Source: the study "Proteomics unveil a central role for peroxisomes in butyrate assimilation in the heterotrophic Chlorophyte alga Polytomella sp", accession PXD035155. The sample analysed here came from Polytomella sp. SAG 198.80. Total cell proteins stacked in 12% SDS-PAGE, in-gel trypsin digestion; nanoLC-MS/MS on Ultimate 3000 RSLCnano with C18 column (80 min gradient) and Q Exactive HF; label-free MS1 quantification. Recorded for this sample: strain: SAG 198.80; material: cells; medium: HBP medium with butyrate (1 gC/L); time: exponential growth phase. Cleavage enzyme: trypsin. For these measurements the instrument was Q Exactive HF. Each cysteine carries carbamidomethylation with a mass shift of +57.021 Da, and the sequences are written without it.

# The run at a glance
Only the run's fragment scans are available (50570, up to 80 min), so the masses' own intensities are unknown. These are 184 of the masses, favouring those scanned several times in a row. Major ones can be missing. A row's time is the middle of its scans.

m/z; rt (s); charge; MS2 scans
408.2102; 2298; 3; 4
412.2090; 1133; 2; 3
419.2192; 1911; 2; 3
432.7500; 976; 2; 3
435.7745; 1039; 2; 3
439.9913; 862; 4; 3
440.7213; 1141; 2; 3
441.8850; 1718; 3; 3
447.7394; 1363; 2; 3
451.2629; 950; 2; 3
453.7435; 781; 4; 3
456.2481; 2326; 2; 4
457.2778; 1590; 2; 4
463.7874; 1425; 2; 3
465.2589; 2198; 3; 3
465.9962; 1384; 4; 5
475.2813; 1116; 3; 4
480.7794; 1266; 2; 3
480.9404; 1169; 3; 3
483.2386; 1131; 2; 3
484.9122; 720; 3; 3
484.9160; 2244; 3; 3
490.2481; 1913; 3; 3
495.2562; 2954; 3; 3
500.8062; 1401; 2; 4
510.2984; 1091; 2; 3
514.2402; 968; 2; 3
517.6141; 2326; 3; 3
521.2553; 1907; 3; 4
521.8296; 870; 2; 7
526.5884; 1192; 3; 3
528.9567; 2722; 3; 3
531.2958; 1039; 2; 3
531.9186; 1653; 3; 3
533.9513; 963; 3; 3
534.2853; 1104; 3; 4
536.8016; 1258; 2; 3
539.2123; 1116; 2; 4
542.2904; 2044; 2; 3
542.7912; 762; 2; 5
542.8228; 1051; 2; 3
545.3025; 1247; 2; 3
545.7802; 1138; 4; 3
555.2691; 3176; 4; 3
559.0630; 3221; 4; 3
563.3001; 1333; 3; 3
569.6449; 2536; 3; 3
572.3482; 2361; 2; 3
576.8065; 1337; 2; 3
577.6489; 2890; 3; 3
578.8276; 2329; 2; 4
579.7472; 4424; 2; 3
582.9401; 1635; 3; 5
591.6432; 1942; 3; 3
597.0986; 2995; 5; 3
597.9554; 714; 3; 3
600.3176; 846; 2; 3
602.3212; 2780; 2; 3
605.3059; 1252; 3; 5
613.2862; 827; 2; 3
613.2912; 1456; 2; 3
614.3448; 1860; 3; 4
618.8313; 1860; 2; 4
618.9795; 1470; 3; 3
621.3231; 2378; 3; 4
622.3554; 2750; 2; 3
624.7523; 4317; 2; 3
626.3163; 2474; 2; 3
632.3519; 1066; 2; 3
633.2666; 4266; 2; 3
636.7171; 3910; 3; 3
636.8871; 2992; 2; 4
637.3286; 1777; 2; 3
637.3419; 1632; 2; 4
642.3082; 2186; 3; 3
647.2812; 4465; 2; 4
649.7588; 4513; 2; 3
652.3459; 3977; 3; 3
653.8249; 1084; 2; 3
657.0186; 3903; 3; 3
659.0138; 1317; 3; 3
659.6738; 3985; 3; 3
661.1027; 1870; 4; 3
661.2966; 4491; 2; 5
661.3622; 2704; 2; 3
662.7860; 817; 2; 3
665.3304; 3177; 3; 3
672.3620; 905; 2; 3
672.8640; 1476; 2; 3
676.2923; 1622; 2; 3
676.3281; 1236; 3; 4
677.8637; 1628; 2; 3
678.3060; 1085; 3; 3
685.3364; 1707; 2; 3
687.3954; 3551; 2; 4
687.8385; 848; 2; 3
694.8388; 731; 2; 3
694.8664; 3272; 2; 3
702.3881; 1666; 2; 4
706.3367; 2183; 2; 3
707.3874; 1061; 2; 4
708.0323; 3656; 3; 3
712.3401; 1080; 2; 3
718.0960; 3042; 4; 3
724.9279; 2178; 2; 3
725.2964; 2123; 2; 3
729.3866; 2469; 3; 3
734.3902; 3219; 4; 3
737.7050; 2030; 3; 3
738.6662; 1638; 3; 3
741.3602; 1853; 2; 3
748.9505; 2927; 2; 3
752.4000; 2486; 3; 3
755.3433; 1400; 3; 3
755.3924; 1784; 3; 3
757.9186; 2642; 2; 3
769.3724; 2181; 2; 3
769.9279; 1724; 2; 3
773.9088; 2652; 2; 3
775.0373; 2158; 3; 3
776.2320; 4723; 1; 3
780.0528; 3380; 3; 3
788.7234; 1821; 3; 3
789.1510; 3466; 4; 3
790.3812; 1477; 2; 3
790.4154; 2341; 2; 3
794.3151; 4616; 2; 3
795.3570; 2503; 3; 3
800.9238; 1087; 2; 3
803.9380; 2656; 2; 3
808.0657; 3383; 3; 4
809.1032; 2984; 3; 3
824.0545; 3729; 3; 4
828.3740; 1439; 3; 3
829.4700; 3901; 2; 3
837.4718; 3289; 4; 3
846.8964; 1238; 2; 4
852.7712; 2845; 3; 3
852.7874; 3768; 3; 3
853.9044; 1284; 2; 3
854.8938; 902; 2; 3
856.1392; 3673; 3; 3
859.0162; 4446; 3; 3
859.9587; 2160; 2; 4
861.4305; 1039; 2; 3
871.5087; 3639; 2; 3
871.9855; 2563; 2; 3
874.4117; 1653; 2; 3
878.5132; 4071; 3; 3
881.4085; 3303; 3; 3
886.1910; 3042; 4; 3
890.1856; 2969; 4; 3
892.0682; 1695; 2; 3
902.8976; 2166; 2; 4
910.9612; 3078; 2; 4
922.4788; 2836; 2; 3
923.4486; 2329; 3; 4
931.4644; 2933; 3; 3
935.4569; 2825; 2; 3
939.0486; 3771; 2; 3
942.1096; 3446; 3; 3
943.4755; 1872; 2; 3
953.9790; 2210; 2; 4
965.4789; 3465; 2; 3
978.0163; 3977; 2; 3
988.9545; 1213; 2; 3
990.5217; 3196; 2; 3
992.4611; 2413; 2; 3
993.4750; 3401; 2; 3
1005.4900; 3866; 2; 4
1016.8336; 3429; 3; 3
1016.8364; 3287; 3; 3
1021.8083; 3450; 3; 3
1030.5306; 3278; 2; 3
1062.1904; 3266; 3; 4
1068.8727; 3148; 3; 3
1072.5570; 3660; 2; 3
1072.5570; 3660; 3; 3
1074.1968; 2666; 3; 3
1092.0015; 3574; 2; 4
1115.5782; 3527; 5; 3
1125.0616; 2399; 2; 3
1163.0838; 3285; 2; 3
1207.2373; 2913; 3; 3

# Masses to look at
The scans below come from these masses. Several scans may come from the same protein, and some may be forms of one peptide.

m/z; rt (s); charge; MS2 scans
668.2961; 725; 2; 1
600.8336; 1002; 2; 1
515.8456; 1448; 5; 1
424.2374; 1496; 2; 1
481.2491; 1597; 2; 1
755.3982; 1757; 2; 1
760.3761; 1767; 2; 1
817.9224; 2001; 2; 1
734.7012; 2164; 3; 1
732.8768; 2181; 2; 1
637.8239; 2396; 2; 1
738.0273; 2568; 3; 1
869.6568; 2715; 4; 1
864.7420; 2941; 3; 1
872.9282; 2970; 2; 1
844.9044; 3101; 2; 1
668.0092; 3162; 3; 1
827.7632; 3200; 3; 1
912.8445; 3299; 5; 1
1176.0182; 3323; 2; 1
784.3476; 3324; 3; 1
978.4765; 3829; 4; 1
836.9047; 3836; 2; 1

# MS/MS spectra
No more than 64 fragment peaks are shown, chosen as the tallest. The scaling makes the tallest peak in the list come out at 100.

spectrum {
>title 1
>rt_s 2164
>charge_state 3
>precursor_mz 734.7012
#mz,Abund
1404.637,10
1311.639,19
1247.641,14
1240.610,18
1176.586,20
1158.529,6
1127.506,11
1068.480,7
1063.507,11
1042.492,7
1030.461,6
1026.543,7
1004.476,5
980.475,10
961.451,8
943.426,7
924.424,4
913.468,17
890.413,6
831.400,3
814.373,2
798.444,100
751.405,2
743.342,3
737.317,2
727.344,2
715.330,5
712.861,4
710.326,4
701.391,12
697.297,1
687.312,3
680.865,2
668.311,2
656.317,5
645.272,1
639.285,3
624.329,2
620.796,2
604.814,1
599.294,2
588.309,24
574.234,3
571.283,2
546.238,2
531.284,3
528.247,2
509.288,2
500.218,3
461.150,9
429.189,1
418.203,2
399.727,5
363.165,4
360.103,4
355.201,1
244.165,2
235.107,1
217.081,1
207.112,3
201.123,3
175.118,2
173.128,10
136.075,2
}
Best hit: AYQVSGHFASQLDPLGLQDR [99%]
From: 2-oxoglutarate dehydrogenase, mitochondrial (PPAR00522_LOCUS21743, A0A7S0YTI5, Polytomella parva)
What each peak is: 798.44 -> y_7, 588.31 -> y_5, 913.47 -> y_8, 701.39 -> y_6, 1404.64 -> b_13, 961.45 -> b_9, 890.41 -> b_8, 1030.46 -> b_10-H2O, 1158.53 -> b_11-H2O, 399.73 -> y_7^2, 363.17 -> b_3, 207.11 -> a_2, 743.34 -> b_7, 531.28 -> y_4, 571.28 -> y_5-NH3, 136.08 -> Y immonium, 624.33 -> internal-PLGLQD, 418.20 -> y_3, 175.12 -> y_1, 235.11 -> b_2, 429.19 -> internal-SGHF

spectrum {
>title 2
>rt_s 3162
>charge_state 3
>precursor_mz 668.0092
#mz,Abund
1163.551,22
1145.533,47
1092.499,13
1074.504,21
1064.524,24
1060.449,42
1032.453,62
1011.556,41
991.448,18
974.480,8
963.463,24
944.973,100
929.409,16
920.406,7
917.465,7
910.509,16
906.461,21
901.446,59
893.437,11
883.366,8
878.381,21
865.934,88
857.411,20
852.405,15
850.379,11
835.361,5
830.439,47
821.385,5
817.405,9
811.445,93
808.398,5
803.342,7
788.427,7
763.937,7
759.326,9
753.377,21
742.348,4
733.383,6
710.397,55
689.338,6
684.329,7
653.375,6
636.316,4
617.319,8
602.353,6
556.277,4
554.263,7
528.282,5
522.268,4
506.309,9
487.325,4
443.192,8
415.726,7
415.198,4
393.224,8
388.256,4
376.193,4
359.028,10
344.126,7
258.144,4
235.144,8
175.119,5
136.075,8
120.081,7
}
Best hit: no confident match

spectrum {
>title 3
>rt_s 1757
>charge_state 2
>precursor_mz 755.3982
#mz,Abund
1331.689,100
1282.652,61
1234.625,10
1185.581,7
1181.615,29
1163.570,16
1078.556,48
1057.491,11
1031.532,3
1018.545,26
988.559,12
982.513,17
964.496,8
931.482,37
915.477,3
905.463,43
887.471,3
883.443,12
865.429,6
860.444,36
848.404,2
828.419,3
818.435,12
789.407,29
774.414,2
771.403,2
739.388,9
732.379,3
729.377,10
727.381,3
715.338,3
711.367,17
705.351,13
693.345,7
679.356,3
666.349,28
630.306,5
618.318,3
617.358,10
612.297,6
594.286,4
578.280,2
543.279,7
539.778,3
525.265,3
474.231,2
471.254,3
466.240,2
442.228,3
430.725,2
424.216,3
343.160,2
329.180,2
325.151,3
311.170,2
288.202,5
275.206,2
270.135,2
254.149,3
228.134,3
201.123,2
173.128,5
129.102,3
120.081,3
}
Best hit: VQTYLSLSSQDIR [99%]
From: Golgi apparatus protein 1 (PPAR00522_LOCUS1567, A0A7S0UQB4, Polytomella parva)
What each peak is: 1282.65 -> y_11, 905.46 -> y_8, 1181.62 -> y_10, 1018.55 -> y_9, 705.35 -> y_6, 818.44 -> y_7, 288.20 -> y_2, 228.13 -> b_2, 618.32 -> y_5, 311.17 -> b_3-H2O, 329.18 -> b_3, 474.23 -> b_4-H2O
Likely interfering peptide: TVPGSTVTSVPGVFAAGDVQDKK/3 at m/z 754.06, with 201.12 -> b_2, 275.21 -> y_2, 442.23 -> b_5, 543.28 -> b_6, 617.36 -> y_5, 789.41 -> y_7, 860.44 -> y_8, 931.48 -> y_9, 1078.56 -> y_10, 1331.69 -> y_13

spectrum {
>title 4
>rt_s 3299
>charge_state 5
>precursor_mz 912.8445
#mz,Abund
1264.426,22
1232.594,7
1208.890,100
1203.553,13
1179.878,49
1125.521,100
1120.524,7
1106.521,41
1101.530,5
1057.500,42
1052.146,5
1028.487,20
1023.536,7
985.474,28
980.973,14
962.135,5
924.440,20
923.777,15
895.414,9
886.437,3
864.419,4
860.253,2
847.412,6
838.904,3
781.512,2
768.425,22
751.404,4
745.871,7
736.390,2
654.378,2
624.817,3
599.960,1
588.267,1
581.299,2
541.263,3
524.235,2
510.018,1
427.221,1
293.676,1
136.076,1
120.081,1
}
Best hit: KVPSELNPASYGFSEADLDREFFIGNWNQSGFLEEGRPTR [90%]
From: 2-oxoglutarate dehydrogenase, mitochondrial (PPAR00522_LOCUS21743, A0A7S0YTI5, Polytomella parva)
What each peak is: 1125.52 -> y_29^3, 1208.89 -> y_31^3, 1179.88 -> y_30^3, 1057.50 -> y_27^3, 1106.52 -> y_28^3, 985.47 -> y_25^3, 768.43 -> b_7, 1028.49 -> y_26^3, 924.44 -> y_16^2, 980.97 -> y_17^2, 745.87 -> y_13^2, 1232.59 -> y_32^3, 1023.54 -> b_10, 847.41 -> y_21^3, 962.14 -> b_26^3, 751.40 -> b_7-NH3, 624.82 -> y_11^2, 541.26 -> internal-PSELN, 838.90 -> y_14^2, 581.30 -> y_10^2, 654.38 -> b_6, 293.68 -> y_5^2, 136.08 -> Y immonium, 120.08 -> F immonium

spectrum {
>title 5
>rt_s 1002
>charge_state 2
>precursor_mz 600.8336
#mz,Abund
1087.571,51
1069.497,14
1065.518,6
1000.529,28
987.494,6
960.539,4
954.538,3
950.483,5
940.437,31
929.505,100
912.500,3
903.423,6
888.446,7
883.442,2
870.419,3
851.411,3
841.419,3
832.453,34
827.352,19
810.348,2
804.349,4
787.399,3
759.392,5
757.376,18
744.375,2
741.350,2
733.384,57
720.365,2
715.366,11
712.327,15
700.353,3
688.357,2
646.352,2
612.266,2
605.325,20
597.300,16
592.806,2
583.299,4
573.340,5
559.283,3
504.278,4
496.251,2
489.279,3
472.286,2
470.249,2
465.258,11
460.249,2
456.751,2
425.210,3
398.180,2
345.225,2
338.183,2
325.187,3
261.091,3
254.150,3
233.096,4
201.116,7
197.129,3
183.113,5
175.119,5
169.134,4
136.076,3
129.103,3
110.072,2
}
Best hit: ISAPVQTSLER [99%]
From: Solanesyl diphosphate synthase (PPAR00522_LOCUS5736, A0A7S0YGP5, Polytomella parva)
What each peak is: 929.51 -> y_8, 733.38 -> y_6, 1087.57 -> y_10, 832.45 -> y_7, 605.33 -> y_5, 465.26 -> y_8^2, 175.12 -> y_1, 183.11 -> b_2-H2O, 169.13 -> internal-PV-CO, 504.28 -> y_4, 325.19 -> internal-PVQ, 254.15 -> b_3-H2O, 197.13 -> internal-PV
Likely interfering peptide: MELDDTASYR/2 at m/z 600.76, with 261.09 -> b_2, 338.18 -> y_2, 496.25 -> y_4, 597.30 -> y_5, 712.33 -> y_6, 827.35 -> y_7, 940.44 -> y_8

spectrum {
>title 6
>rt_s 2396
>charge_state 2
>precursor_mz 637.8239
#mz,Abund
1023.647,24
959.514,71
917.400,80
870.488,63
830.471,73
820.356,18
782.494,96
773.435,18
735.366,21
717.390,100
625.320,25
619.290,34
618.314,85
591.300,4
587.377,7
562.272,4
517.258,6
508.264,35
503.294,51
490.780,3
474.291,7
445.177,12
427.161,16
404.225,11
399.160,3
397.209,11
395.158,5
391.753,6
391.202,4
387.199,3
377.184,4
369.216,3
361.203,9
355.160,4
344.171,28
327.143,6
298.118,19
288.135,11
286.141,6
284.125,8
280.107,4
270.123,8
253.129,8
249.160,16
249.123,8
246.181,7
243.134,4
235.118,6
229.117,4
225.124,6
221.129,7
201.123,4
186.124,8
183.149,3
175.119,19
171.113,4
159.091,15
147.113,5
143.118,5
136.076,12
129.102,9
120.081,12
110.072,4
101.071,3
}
Best hit: EWEIVDVATGR [99%]
From: Acyl-[acyl-carrier-protein] hydrolase (PPAR00522_LOCUS1074, A0A7S0UJQ0, Polytomella parva)
What each peak is: 717.39 -> y_7, 618.31 -> y_6, 830.47 -> y_8, 959.51 -> y_9, 503.29 -> y_5, 175.12 -> y_1, 298.12 -> b_2-H2O, 427.16 -> b_3-H2O, 159.09 -> W immonium, 445.18 -> b_3, 404.23 -> y_4, 288.14 -> a_2, 225.12 -> internal-EI-H2O, 286.14 -> internal-DVA, 143.12 -> internal-VA-CO, 243.13 -> internal-EI, 171.11 -> internal-VA, 387.20 -> y_4-NH3

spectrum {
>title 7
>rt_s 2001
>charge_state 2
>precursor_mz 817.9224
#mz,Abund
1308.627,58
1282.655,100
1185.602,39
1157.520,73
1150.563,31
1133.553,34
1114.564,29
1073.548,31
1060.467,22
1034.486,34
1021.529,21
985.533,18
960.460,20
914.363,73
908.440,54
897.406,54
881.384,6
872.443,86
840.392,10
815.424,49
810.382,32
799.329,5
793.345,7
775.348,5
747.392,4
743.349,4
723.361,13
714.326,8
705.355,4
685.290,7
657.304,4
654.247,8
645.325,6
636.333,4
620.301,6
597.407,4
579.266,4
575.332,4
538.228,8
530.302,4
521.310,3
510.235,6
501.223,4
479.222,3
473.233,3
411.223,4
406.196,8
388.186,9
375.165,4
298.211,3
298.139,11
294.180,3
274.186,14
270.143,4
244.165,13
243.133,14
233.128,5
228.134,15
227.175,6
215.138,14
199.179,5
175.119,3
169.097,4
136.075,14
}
Best hit: unknown

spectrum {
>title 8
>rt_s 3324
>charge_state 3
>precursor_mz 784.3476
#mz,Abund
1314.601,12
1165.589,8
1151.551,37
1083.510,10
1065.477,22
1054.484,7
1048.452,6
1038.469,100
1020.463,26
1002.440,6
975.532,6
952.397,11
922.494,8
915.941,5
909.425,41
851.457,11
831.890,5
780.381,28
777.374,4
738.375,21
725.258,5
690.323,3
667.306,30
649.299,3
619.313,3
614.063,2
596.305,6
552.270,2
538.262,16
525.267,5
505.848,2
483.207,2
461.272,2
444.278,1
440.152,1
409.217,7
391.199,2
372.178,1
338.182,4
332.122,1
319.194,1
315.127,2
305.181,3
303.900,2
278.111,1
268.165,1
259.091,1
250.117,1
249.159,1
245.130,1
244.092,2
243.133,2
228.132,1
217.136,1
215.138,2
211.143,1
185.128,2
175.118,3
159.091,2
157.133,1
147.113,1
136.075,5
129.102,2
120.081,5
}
Best hit: DSFNDGTSVNYLEELEEAYR [99%]
From: 2-oxoglutarate dehydrogenase, mitochondrial (PPAR00522_LOCUS21743, A0A7S0YTI5, Polytomella parva)
What each peak is: 1038.47 -> y_8, 909.43 -> y_7, 1151.55 -> y_9, 667.31 -> y_5, 780.38 -> y_6, 1020.46 -> y_8-H2O, 538.26 -> y_4, 1314.60 -> y_10, 409.22 -> y_3, 136.08 -> Y immonium, 120.08 -> F immonium, 338.18 -> y_2, 175.12 -> y_1, 649.30 -> y_5-H2O, 391.20 -> internal-NYL, 215.14 -> internal-LE-CO, 243.13 -> internal-LE, 332.12 -> b_3-H2O, 250.12 -> internal-NY-CO, 259.09 -> internal-EE, 278.11 -> internal-NY

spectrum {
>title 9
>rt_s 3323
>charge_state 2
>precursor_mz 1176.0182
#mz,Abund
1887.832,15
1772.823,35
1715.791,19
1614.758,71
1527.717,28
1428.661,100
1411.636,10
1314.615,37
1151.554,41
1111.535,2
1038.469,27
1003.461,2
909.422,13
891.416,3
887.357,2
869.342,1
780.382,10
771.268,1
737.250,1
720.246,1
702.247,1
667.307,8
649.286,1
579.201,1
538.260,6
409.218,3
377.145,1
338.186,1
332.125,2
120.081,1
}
The same neutral mass as scan 8, at another charge and at about the same time. Recurring here: that scan's y_3, y_4, y_5, y_6, y_7, y_8, y_9 and y_10.
Best hit: DSFNDGTSVNYLEELEEAYR [99%]
From: 2-oxoglutarate dehydrogenase, mitochondrial (PPAR00522_LOCUS21743, A0A7S0YTI5, Polytomella parva)
What each peak is: 1428.66 -> y_11, 1614.76 -> y_13, 1151.55 -> y_9, 1314.62 -> y_10, 1772.82 -> y_15, 1527.72 -> y_12, 1038.47 -> y_8, 1715.79 -> y_14, 1887.83 -> y_16, 909.42 -> y_7, 780.38 -> y_6, 1411.64 -> y_11-NH3, 667.31 -> y_5, 538.26 -> y_4, 891.42 -> y_7-H2O, 409.22 -> y_3, 332.13 -> b_3-H2O, 338.19 -> y_2, 120.08 -> F immonium, 579.20 -> b_5, 377.15 -> internal-FND, 720.25 -> b_7-NH3, 649.29 -> y_5-H2O

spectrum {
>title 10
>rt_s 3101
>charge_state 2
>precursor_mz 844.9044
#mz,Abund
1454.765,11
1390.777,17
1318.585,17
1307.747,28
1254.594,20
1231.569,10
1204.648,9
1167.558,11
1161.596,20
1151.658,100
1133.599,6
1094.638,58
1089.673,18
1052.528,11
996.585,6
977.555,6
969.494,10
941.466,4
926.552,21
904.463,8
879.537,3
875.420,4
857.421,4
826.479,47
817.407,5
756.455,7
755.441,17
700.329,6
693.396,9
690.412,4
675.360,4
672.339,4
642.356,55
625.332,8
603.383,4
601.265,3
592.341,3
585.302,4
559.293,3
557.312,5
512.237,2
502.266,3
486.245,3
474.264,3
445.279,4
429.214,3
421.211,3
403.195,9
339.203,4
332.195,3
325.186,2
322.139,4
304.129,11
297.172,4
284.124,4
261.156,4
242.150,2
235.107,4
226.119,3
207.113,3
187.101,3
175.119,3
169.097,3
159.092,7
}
Best hit: IAWSDM[+15.9949]FETFLANK [90%]
From: 2-oxoglutarate dehydrogenase, mitochondrial (PPAR00522_LOCUS21743, A0A7S0YTI5, Polytomella parva)
What each peak is: 1318.59 -> y_11, 1231.57 -> y_10, 969.49 -> y_8, 693.40 -> y_6, 159.09 -> W immonium, 445.28 -> y_4, 261.16 -> y_2, 592.34 -> y_5, 332.20 -> y_3

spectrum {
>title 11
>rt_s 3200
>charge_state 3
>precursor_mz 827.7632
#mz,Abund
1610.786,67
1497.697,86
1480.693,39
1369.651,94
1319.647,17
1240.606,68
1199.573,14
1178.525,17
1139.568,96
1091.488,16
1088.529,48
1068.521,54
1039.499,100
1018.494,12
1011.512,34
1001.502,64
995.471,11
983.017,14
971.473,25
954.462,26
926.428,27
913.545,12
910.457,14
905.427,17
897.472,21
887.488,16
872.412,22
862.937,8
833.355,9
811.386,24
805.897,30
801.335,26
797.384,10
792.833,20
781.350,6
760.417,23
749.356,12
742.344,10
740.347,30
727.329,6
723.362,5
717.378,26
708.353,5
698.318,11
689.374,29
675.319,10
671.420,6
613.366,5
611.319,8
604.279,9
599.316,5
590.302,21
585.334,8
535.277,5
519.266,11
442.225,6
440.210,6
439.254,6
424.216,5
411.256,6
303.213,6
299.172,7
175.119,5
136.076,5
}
Best hit: TSIGTIANLLQETAGNHAVATWGR [99%]
From: Acyl-[acyl-carrier-protein] hydrolase (PPAR00522_LOCUS1074, A0A7S0UJQ0, Polytomella parva)
What each peak is: 1139.57 -> y_11, 1369.65 -> y_13, 1497.70 -> y_14, 1240.61 -> y_12, 1610.79 -> y_15, 1068.52 -> y_10, 1480.69 -> y_14-NH3, 1011.51 -> y_9, 740.35 -> y_14-H2O^2, 805.90 -> y_15^2, 689.37 -> y_6, 760.42 -> y_7, 897.47 -> y_8, 590.30 -> y_5, 910.46 -> y_17-H2O^2, 749.36 -> y_14^2, 519.27 -> y_4, 797.38 -> y_15-NH3^2, 299.17 -> internal-IAN, 442.23 -> b_5-H2O, 175.12 -> y_1

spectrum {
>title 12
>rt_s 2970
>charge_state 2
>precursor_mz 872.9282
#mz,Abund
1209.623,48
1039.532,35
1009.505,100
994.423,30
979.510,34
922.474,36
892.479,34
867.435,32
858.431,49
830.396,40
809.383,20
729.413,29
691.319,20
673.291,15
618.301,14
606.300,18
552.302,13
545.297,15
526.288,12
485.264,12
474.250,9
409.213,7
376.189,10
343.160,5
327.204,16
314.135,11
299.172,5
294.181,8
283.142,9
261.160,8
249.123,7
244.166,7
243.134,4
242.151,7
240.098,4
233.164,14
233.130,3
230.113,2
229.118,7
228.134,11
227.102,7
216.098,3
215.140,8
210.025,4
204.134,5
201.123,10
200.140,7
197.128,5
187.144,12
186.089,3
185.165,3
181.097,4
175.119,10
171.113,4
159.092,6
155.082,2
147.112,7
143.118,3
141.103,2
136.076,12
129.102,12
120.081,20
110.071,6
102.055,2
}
Best hit: LFDCSLSLEQYLEK [98%]
From: Solanesyl diphosphate synthase (PPAR00522_LOCUS5736, A0A7S0YGP5, Polytomella parva)
What each peak is: 1009.51 -> y_8, 1209.62 -> y_10, 922.47 -> y_7, 120.08 -> F immonium, 233.16 -> a_2, 552.30 -> y_4, 129.10 -> y_1-H2O, 136.08 -> Y immonium, 376.19 -> b_3, 261.16 -> b_2, 147.11 -> y_1, 102.06 -> E immonium

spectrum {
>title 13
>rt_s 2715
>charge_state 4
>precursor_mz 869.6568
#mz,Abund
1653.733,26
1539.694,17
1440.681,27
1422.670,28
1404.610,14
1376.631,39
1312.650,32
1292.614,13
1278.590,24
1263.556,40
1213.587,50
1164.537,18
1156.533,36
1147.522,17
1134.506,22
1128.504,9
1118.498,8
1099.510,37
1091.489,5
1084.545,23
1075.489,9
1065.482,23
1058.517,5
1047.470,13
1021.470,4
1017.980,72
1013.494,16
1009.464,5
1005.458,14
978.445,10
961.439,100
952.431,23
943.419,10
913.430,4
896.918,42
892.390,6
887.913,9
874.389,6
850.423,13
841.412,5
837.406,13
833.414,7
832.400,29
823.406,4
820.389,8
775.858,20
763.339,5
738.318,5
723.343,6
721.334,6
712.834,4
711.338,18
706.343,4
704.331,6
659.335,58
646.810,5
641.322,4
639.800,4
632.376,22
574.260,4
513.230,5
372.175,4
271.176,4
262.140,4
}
Best hit: LKDSFNDGTSVNYLEELEEAYRQDPNSVDK [99%]
From: 2-oxoglutarate dehydrogenase, mitochondrial (PPAR00522_LOCUS21743, A0A7S0YTI5, Polytomella parva)
What each peak is: 961.44 -> y_16^2, 1017.98 -> y_17^2, 659.34 -> y_6, 896.92 -> y_15^2, 1099.51 -> y_18^2, 1156.53 -> y_19^2, 832.40 -> y_14^2, 1278.59 -> b_12, 952.43 -> y_16-H2O^2, 1065.48 -> b_10, 775.86 -> y_13^2, 711.34 -> y_12^2, 1164.54 -> b_11, 1147.52 -> b_11-NH3, 1047.47 -> b_10-H2O, 1292.61 -> y_11, 978.45 -> b_9, 887.91 -> y_15-H2O^2, 820.39 -> b_7, 721.33 -> b_13^2, 646.81 -> y_11^2, 1058.52 -> y_9, 1009.46 -> y_17-NH3^2, 513.23 -> internal-PNSVD, 639.80 -> b_12^2, 823.41 -> y_14-H2O^2, 641.32 -> y_6-H2O, 262.14 -> y_2, 372.18 -> internal-LEE, 574.26 -> b_11-NH3^2

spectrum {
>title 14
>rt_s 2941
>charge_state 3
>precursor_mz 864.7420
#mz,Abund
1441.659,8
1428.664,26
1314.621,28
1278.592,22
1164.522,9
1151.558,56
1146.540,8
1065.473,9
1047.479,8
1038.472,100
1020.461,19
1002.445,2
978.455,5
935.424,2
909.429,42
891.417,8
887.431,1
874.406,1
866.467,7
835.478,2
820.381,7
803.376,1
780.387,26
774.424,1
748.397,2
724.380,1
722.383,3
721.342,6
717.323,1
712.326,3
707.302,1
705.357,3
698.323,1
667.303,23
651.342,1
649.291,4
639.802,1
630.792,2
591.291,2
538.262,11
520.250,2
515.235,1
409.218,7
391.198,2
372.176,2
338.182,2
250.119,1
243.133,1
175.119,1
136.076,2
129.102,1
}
Relative to scan 9, the neutral mass is about 241.18 Da heavier. The peaks in common include that scan's y_4, y_5, y_6, y_7, y_8, y_9, y_10 and y_11. Moved by the same mass: that scan's b_5 to 820.38 (b_7 here).
Best hit: LKDSFNDGTSVNYLEELEEAYR [98%]
From: 2-oxoglutarate dehydrogenase, mitochondrial (PPAR00522_LOCUS21743, A0A7S0YTI5, Polytomella parva)
What each peak is: 1038.47 -> y_8, 1151.56 -> y_9, 909.43 -> y_7, 1314.62 -> y_10, 780.39 -> y_6, 1428.66 -> y_11, 667.30 -> y_5, 1278.59 -> b_12, 1020.46 -> y_8-H2O, 538.26 -> y_4, 1146.54 -> b_11-H2O, 1441.66 -> b_13, 1047.48 -> b_10-H2O, 891.42 -> y_7-H2O, 820.38 -> b_7, 409.22 -> y_3, 978.46 -> b_9, 649.29 -> y_5-H2O, 705.36 -> b_6, 712.33 -> b_13-H2O^2, 136.08 -> Y immonium, 630.79 -> b_12-H2O^2, 338.18 -> y_2, 935.42 -> y_16-H2O^2, 520.25 -> y_4-H2O, 391.20 -> internal-NYL, 372.18 -> internal-LEE, 175.12 -> y_1, 243.13 -> internal-LE, 639.80 -> b_12^2

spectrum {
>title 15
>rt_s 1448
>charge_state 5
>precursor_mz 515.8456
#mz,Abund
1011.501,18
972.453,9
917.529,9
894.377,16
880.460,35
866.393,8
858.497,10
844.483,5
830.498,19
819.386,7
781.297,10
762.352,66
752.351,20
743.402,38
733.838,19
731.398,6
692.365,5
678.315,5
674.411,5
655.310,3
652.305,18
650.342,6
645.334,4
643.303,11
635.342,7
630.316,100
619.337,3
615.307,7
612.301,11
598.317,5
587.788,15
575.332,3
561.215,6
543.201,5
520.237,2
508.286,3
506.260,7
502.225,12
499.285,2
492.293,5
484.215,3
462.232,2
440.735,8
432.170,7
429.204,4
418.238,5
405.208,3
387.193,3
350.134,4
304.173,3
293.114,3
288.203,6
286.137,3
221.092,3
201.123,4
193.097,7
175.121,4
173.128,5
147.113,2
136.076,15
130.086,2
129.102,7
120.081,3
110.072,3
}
Best hit: LKETYCGSIGYEYMHIPDRDK [99%]
From: 2-oxoglutarate dehydrogenase, mitochondrial (PPAR00522_LOCUS21743, A0A7S0YTI5, Polytomella parva)
What each peak is: 630.32 -> y_5, 762.35 -> y_12^2, 743.40 -> y_6, 880.46 -> y_7, 733.84 -> y_11^2, 1011.50 -> y_8, 652.31 -> y_10^2, 136.08 -> Y immonium, 587.79 -> y_9^2, 612.30 -> y_5-H2O, 643.30 -> y_10-H2O^2, 440.74 -> y_7^2, 506.26 -> y_8^2, 129.10 -> y_1-H2O, 193.10 -> internal-GY-CO, 635.34 -> b_5, 432.17 -> internal-YMH, 561.22 -> internal-EYMH, 418.24 -> y_3, 173.13 -> internal-SI-CO, 201.12 -> internal-SI, 350.13 -> internal-GYE, 221.09 -> internal-GY, 110.07 -> H immonium, 484.22 -> internal-PDRD, 293.11 -> internal-YE, 130.09 -> y_1-NH3, 147.11 -> y_1

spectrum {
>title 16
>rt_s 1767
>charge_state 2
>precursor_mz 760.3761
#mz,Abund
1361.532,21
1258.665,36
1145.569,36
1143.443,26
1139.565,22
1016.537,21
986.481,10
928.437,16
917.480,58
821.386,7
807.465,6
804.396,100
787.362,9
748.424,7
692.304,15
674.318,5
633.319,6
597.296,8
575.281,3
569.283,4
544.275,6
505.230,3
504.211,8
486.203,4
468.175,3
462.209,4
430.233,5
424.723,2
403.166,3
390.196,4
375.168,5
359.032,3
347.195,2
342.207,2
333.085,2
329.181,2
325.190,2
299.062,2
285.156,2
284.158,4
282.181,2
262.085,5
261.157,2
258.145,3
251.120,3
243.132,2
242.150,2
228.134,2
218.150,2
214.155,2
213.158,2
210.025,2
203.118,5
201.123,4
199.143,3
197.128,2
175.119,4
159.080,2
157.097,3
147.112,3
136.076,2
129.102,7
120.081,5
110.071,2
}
Best hit: TCLEVLPNYSPAR [90%]
From: Solanesyl diphosphate synthase (PPAR00522_LOCUS5736, A0A7S0YGP5, Polytomella parva)
What each peak is: 804.40 -> y_7, 917.48 -> y_8, 1258.67 -> y_11, 1016.54 -> y_9, 787.36 -> y_7-NH3, 504.21 -> b_4, 430.23 -> y_4, 262.09 -> b_2, 375.17 -> b_3, 486.20 -> b_4-H2O, 175.12 -> y_1, 403.17 -> internal-CLE, 136.08 -> Y immonium, 213.16 -> internal-VL, 243.13 -> internal-LE

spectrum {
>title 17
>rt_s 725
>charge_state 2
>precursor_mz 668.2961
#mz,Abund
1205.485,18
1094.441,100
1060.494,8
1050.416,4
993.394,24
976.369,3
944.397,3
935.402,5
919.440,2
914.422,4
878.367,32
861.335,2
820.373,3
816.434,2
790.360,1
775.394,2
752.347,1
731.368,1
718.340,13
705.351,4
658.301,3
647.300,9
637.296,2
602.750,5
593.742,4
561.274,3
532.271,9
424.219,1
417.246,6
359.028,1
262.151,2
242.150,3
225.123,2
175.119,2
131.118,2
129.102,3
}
Best hit: LQTDCADDIER [99%]
From: Golgi apparatus protein 1 (PPAR00522_LOCUS1567, A0A7S0UQB4, Polytomella parva)
What each peak is: 1094.44 -> y_9, 878.37 -> y_7, 993.39 -> y_8, 1205.49 -> y_10-NH3, 718.34 -> y_6, 647.30 -> y_5, 532.27 -> y_4, 417.25 -> y_3, 602.75 -> y_10-H2O^2, 242.15 -> b_2, 976.37 -> y_8-NH3, 175.12 -> y_1, 225.12 -> b_2-NH3, 861.34 -> y_7-NH3

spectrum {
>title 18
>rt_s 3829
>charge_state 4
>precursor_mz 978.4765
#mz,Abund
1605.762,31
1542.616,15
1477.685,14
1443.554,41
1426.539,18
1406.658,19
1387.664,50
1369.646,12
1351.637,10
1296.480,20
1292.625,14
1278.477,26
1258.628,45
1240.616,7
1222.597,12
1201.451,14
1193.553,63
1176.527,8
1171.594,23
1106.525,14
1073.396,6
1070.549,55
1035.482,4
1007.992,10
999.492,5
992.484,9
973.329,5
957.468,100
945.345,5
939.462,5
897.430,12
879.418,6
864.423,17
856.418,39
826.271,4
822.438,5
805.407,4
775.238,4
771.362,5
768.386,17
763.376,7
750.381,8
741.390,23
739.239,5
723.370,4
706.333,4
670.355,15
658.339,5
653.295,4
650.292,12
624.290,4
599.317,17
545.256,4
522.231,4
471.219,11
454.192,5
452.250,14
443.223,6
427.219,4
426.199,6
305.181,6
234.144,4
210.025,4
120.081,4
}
Best hit: GISSEAISEAYSAFQQGVAPALQGAANVSNQTIQESMR [90%]
From: 2-oxoglutarate dehydrogenase, mitochondrial (PPAR00522_LOCUS21743, A0A7S0YTI5, Polytomella parva)
What each peak is: 1193.55 -> y_10, 1605.76 -> y_15, 1406.66 -> y_12, 864.42 -> y_7, 1106.53 -> y_9, 1292.63 -> y_11, 650.29 -> y_5, 1007.99 -> y_19^2, 992.48 -> y_8, 1176.53 -> y_10-NH3, 763.38 -> y_6, 1240.62 -> y_24-H2O^2, 658.34 -> b_7, 999.49 -> y_19-NH3^2, 545.26 -> b_6, 522.23 -> y_4, 120.08 -> F immonium

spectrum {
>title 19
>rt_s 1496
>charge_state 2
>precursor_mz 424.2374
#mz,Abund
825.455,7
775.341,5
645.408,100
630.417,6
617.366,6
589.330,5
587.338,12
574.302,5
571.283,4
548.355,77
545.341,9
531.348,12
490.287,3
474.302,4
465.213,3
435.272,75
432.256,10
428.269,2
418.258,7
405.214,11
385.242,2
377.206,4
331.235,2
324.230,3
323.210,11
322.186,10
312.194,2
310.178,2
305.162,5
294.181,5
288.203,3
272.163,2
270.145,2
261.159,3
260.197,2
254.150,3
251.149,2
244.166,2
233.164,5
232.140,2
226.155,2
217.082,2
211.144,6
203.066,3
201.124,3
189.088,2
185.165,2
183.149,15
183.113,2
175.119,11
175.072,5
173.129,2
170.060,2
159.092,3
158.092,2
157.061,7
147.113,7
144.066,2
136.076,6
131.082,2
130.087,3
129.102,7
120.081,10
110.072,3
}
Best hit: SDPILFR [99%]
From: Golgi apparatus protein 1 (PPAR00522_LOCUS1567, A0A7S0UQB4, Polytomella parva)
What each peak is: 645.41 -> y_5, 548.36 -> y_4, 435.27 -> y_3, 183.15 -> internal-PI-CO, 323.21 -> y_5^2, 175.12 -> y_1, 120.08 -> F immonium, 322.19 -> y_2, 211.14 -> internal-PI, 305.16 -> y_2-NH3, 233.16 -> internal-LF-CO, 175.07 -> a_2, 203.07 -> b_2, 324.23 -> internal-PIL, 261.16 -> internal-LF, 158.09 -> y_1-NH3

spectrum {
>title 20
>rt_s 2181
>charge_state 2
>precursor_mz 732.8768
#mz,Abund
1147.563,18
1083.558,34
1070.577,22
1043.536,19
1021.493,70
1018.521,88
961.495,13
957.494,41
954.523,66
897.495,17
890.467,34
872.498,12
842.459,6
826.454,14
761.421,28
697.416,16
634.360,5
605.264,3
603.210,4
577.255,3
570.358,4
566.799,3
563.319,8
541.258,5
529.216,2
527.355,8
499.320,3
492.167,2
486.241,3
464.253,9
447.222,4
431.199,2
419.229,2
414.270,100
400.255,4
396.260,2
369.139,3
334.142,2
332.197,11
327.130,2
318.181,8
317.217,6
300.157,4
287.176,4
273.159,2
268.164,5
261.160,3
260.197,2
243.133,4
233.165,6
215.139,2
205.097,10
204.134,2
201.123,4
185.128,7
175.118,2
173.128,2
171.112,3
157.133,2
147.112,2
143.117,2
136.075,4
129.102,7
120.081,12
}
Best hit: FGLEGAESM[+15.9949]IPGIK [99%]
From: 2-oxoglutarate dehydrogenase, mitochondrial (PPAR00522_LOCUS21743, A0A7S0YTI5, Polytomella parva)
What each peak is: 414.27 -> y_4, 1018.52 -> y_10, 954.52 -> y_10-CH4SO, 890.47 -> y_8, 1083.56 -> y_11-CH4SO, 761.42 -> y_7, 1147.56 -> y_11, 961.50 -> y_9, 120.08 -> F immonium, 205.10 -> b_2, 318.18 -> b_3, 527.36 -> y_5, 129.10 -> y_1-H2O, 317.22 -> y_3, 268.16 -> internal-IPG, 447.22 -> b_4, 243.13 -> internal-LE, 300.16 -> internal-GLE, 171.11 -> internal-GL, 396.26 -> y_4-H2O, 147.11 -> y_1, 215.14 -> internal-LE-CO, 143.12 -> internal-GL-CO, 419.23 -> a_4, 260.20 -> y_2

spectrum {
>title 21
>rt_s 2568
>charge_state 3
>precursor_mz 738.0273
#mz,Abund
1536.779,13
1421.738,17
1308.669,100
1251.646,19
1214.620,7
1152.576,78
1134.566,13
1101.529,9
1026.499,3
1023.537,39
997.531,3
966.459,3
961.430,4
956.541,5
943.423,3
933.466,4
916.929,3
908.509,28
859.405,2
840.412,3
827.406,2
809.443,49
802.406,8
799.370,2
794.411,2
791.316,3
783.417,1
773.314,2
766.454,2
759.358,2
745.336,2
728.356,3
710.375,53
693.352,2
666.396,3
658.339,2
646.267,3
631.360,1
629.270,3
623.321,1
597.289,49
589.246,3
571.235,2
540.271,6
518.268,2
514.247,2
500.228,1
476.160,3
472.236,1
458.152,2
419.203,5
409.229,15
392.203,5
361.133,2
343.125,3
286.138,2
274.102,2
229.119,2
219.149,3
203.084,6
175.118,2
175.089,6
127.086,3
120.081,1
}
Best hit: AMIDSSADLGVEDVVIGMPHR [99%]
From: 2-oxoglutarate dehydrogenase, mitochondrial (PPAR00522_LOCUS21743, A0A7S0YTI5, Polytomella parva)
What each peak is: 1308.67 -> y_12, 1152.58 -> y_10, 710.38 -> y_6, 597.29 -> y_5, 809.44 -> y_7, 1023.54 -> y_9, 908.51 -> y_8, 1251.65 -> y_11, 409.23 -> y_3, 1134.57 -> y_10-H2O, 1536.78 -> y_14, 540.27 -> y_4, 203.08 -> b_2, 175.09 -> a_2, 392.20 -> y_3-NH3, 961.43 -> b_10, 791.32 -> b_8, 943.42 -> b_10-H2O, 361.13 -> internal-DSSA, 773.31 -> b_8-H2O, 693.35 -> y_6-NH3, 175.12 -> y_1, 286.14 -> internal-DLG, 229.12 -> internal-ID, 274.10 -> internal-SAD

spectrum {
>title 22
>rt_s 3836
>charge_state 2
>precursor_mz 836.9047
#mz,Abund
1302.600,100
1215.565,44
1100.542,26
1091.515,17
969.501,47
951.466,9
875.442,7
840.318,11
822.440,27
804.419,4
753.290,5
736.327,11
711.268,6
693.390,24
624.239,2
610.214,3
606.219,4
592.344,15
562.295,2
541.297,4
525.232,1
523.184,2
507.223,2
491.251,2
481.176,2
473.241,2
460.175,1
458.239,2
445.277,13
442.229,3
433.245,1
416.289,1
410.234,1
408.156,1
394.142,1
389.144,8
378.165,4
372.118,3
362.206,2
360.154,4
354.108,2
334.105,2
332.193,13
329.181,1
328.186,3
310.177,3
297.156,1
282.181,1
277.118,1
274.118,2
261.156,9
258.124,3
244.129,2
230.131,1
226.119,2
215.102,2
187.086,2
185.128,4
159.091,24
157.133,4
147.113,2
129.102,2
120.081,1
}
Relative to scan 10, the neutral mass is about 16.00 Da lighter. Recurring here: that scan's y_2, y_3, y_4, y_5, y_6 and y_8. Shifted by that mass: scan 10's y_10 to 1215.57, y_11 to 1302.60.
Best hit: IAWSDMFETFLANK [99%]
From: 2-oxoglutarate dehydrogenase, mitochondrial (PPAR00522_LOCUS21743, A0A7S0YTI5, Polytomella parva)
What each peak is: 1302.60 -> y_11, 969.50 -> y_8, 1215.57 -> y_10, 822.44 -> y_7, 1100.54 -> y_9, 693.39 -> y_6, 159.09 -> W immonium, 592.34 -> y_5, 445.28 -> y_4, 332.19 -> y_3, 736.33 -> y_12-NH3^2, 261.16 -> y_2, 389.14 -> internal-WSD, 185.13 -> b_2, 378.17 -> internal-FET, 804.42 -> y_7-H2O, 360.15 -> internal-FET-H2O, 157.13 -> a_2, 258.12 -> internal-AW, 129.10 -> y_1-H2O, 458.24 -> b_4, 244.13 -> y_2-NH3, 481.18 -> internal-SDMF, 491.25 -> internal-ETFL, 334.11 -> internal-SDM, 274.12 -> internal-WS, 147.11 -> y_1, 362.21 -> internal-TFL, 523.18 -> internal-DMFE, 277.12 -> internal-FE, 433.25 -> internal-TFLA, 230.13 -> internal-AW-CO, 120.08 -> F immonium, 525.23 -> internal-FETF, 408.16 -> internal-MFE, 394.14 -> internal-DMF

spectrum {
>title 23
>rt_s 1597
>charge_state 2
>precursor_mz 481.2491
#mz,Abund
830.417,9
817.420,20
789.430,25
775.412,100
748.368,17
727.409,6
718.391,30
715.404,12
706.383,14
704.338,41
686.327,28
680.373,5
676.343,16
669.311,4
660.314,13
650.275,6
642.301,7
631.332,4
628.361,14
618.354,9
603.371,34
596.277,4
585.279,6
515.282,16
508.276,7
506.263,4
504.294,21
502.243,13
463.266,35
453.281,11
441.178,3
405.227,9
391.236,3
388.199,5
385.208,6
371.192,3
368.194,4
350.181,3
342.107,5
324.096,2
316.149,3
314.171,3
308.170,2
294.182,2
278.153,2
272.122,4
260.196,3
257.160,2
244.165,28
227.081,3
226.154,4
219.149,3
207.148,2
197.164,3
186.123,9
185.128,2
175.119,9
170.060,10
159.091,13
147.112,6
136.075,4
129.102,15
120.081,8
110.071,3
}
Best hit: WGDVVMVR [99%]
From: Acyl-[acyl-carrier-protein] hydrolase (PPAR00522_LOCUS1074, A0A7S0UJQ0, Polytomella parva)
What each peak is: 775.41 -> y_7, 718.39 -> y_6, 504.29 -> y_4, 159.09 -> W immonium, 175.12 -> y_1, 405.23 -> y_3, 388.20 -> y_3-NH3, 272.12 -> internal-GDV, 371.19 -> internal-GDVV, 314.17 -> internal-DVV, 257.16 -> y_2-NH3

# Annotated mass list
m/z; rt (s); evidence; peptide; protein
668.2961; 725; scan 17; LQTDCADDIER; Golgi apparatus protein 1 (A0A7S0UQB4)
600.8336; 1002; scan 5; ISAPVQTSLER; Solanesyl diphosphate synthase (A0A7S0YGP5)
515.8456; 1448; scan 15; LKETYCGSIGYEYMHIPDRDK; 2-oxoglutarate dehydrogenase, mitochondrial (A0A7S0YTI5)
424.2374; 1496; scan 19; SDPILFR; Golgi apparatus protein 1 (A0A7S0UQB4)
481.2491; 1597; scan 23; WGDVVMVR; Acyl-[acyl-carrier-protein] hydrolase (A0A7S0UJQ0)
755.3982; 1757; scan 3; VQTYLSLSSQDIR; Golgi apparatus protein 1 (A0A7S0UQB4)
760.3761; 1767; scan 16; TCLEVLPNYSPAR; Solanesyl diphosphate synthase (A0A7S0YGP5)
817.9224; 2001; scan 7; unknown; -
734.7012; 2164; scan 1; AYQVSGHFASQLDPLGLQDR; 2-oxoglutarate dehydrogenase, mitochondrial (A0A7S0YTI5)
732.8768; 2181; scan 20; FGLEGAESM[+15.9949]IPGIK; 2-oxoglutarate dehydrogenase, mitochondrial (A0A7S0YTI5)
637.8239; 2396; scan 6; EWEIVDVATGR; Acyl-[acyl-carrier-protein] hydrolase (A0A7S0UJQ0)
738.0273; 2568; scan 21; AMIDSSADLGVEDVVIGMPHR; 2-oxoglutarate dehydrogenase, mitochondrial (A0A7S0YTI5)
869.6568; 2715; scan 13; LKDSFNDGTSVNYLEELEEAYRQDPNSVDK; 2-oxoglutarate dehydrogenase, mitochondrial (A0A7S0YTI5)
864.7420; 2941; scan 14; LKDSFNDGTSVNYLEELEEAYR; 2-oxoglutarate dehydrogenase, mitochondrial (A0A7S0YTI5)
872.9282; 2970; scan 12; LFDCSLSLEQYLEK; Solanesyl diphosphate synthase (A0A7S0YGP5)
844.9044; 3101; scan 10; IAWSDM[+15.9949]FETFLANK; 2-oxoglutarate dehydrogenase, mitochondrial (A0A7S0YTI5)
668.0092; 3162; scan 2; unknown; -
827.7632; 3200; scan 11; TSIGTIANLLQETAGNHAVATWGR; Acyl-[acyl-carrier-protein] hydrolase (A0A7S0UJQ0)
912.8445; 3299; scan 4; KVPSELNPASYGFSEADLDREFFIGNWNQSGFLEEGRPTR; 2-oxoglutarate dehydrogenase, mitochondrial (A0A7S0YTI5)
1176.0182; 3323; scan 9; DSFNDGTSVNYLEELEEAYR; 2-oxoglutarate dehydrogenase, mitochondrial (A0A7S0YTI5)
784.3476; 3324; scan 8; DSFNDGTSVNYLEELEEAYR; 2-oxoglutarate dehydrogenase, mitochondrial (A0A7S0YTI5)
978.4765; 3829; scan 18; GISSEAISEAYSAFQQGVAPALQGAANVSNQTIQESMR; 2-oxoglutarate dehydrogenase, mitochondrial (A0A7S0YTI5)
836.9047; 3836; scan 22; IAWSDMFETFLANK; 2-oxoglutarate dehydrogenase, mitochondrial (A0A7S0YTI5)

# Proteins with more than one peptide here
- Scans 1, 4, 8, 9, 10, 13, 14, 15, 18, 20, 21 and 22: 10 peptides of 2-oxoglutarate dehydrogenase, mitochondrial (PPAR00522_LOCUS21743, A0A7S0YTI5, Polytomella parva). These scans cover residues 40-69, 81-118, 125-184, 193-213, 241-254 and 261-295 of its 1027 residues.
- Scans 3, 17 and 19: 3 peptides of Golgi apparatus protein 1 (PPAR00522_LOCUS1567, A0A7S0UQB4, Polytomella parva). These scans cover residues 170-176, 292-302 and 351-363 of its 922 residues.
- Scans 5, 12 and 16: 3 peptides of Solanesyl diphosphate synthase (PPAR00522_LOCUS5736, A0A7S0YGP5, Polytomella parva). These scans cover residues 112-122, 268-281 and 411-423 of its 438 residues.
- Scans 6, 11 and 23: 3 peptides of Acyl-[acyl-carrier-protein] hydrolase (PPAR00522_LOCUS1074, A0A7S0UJQ0, Polytomella parva). These scans cover residues 126-149, 180-187 and 201-211 of its 429 residues.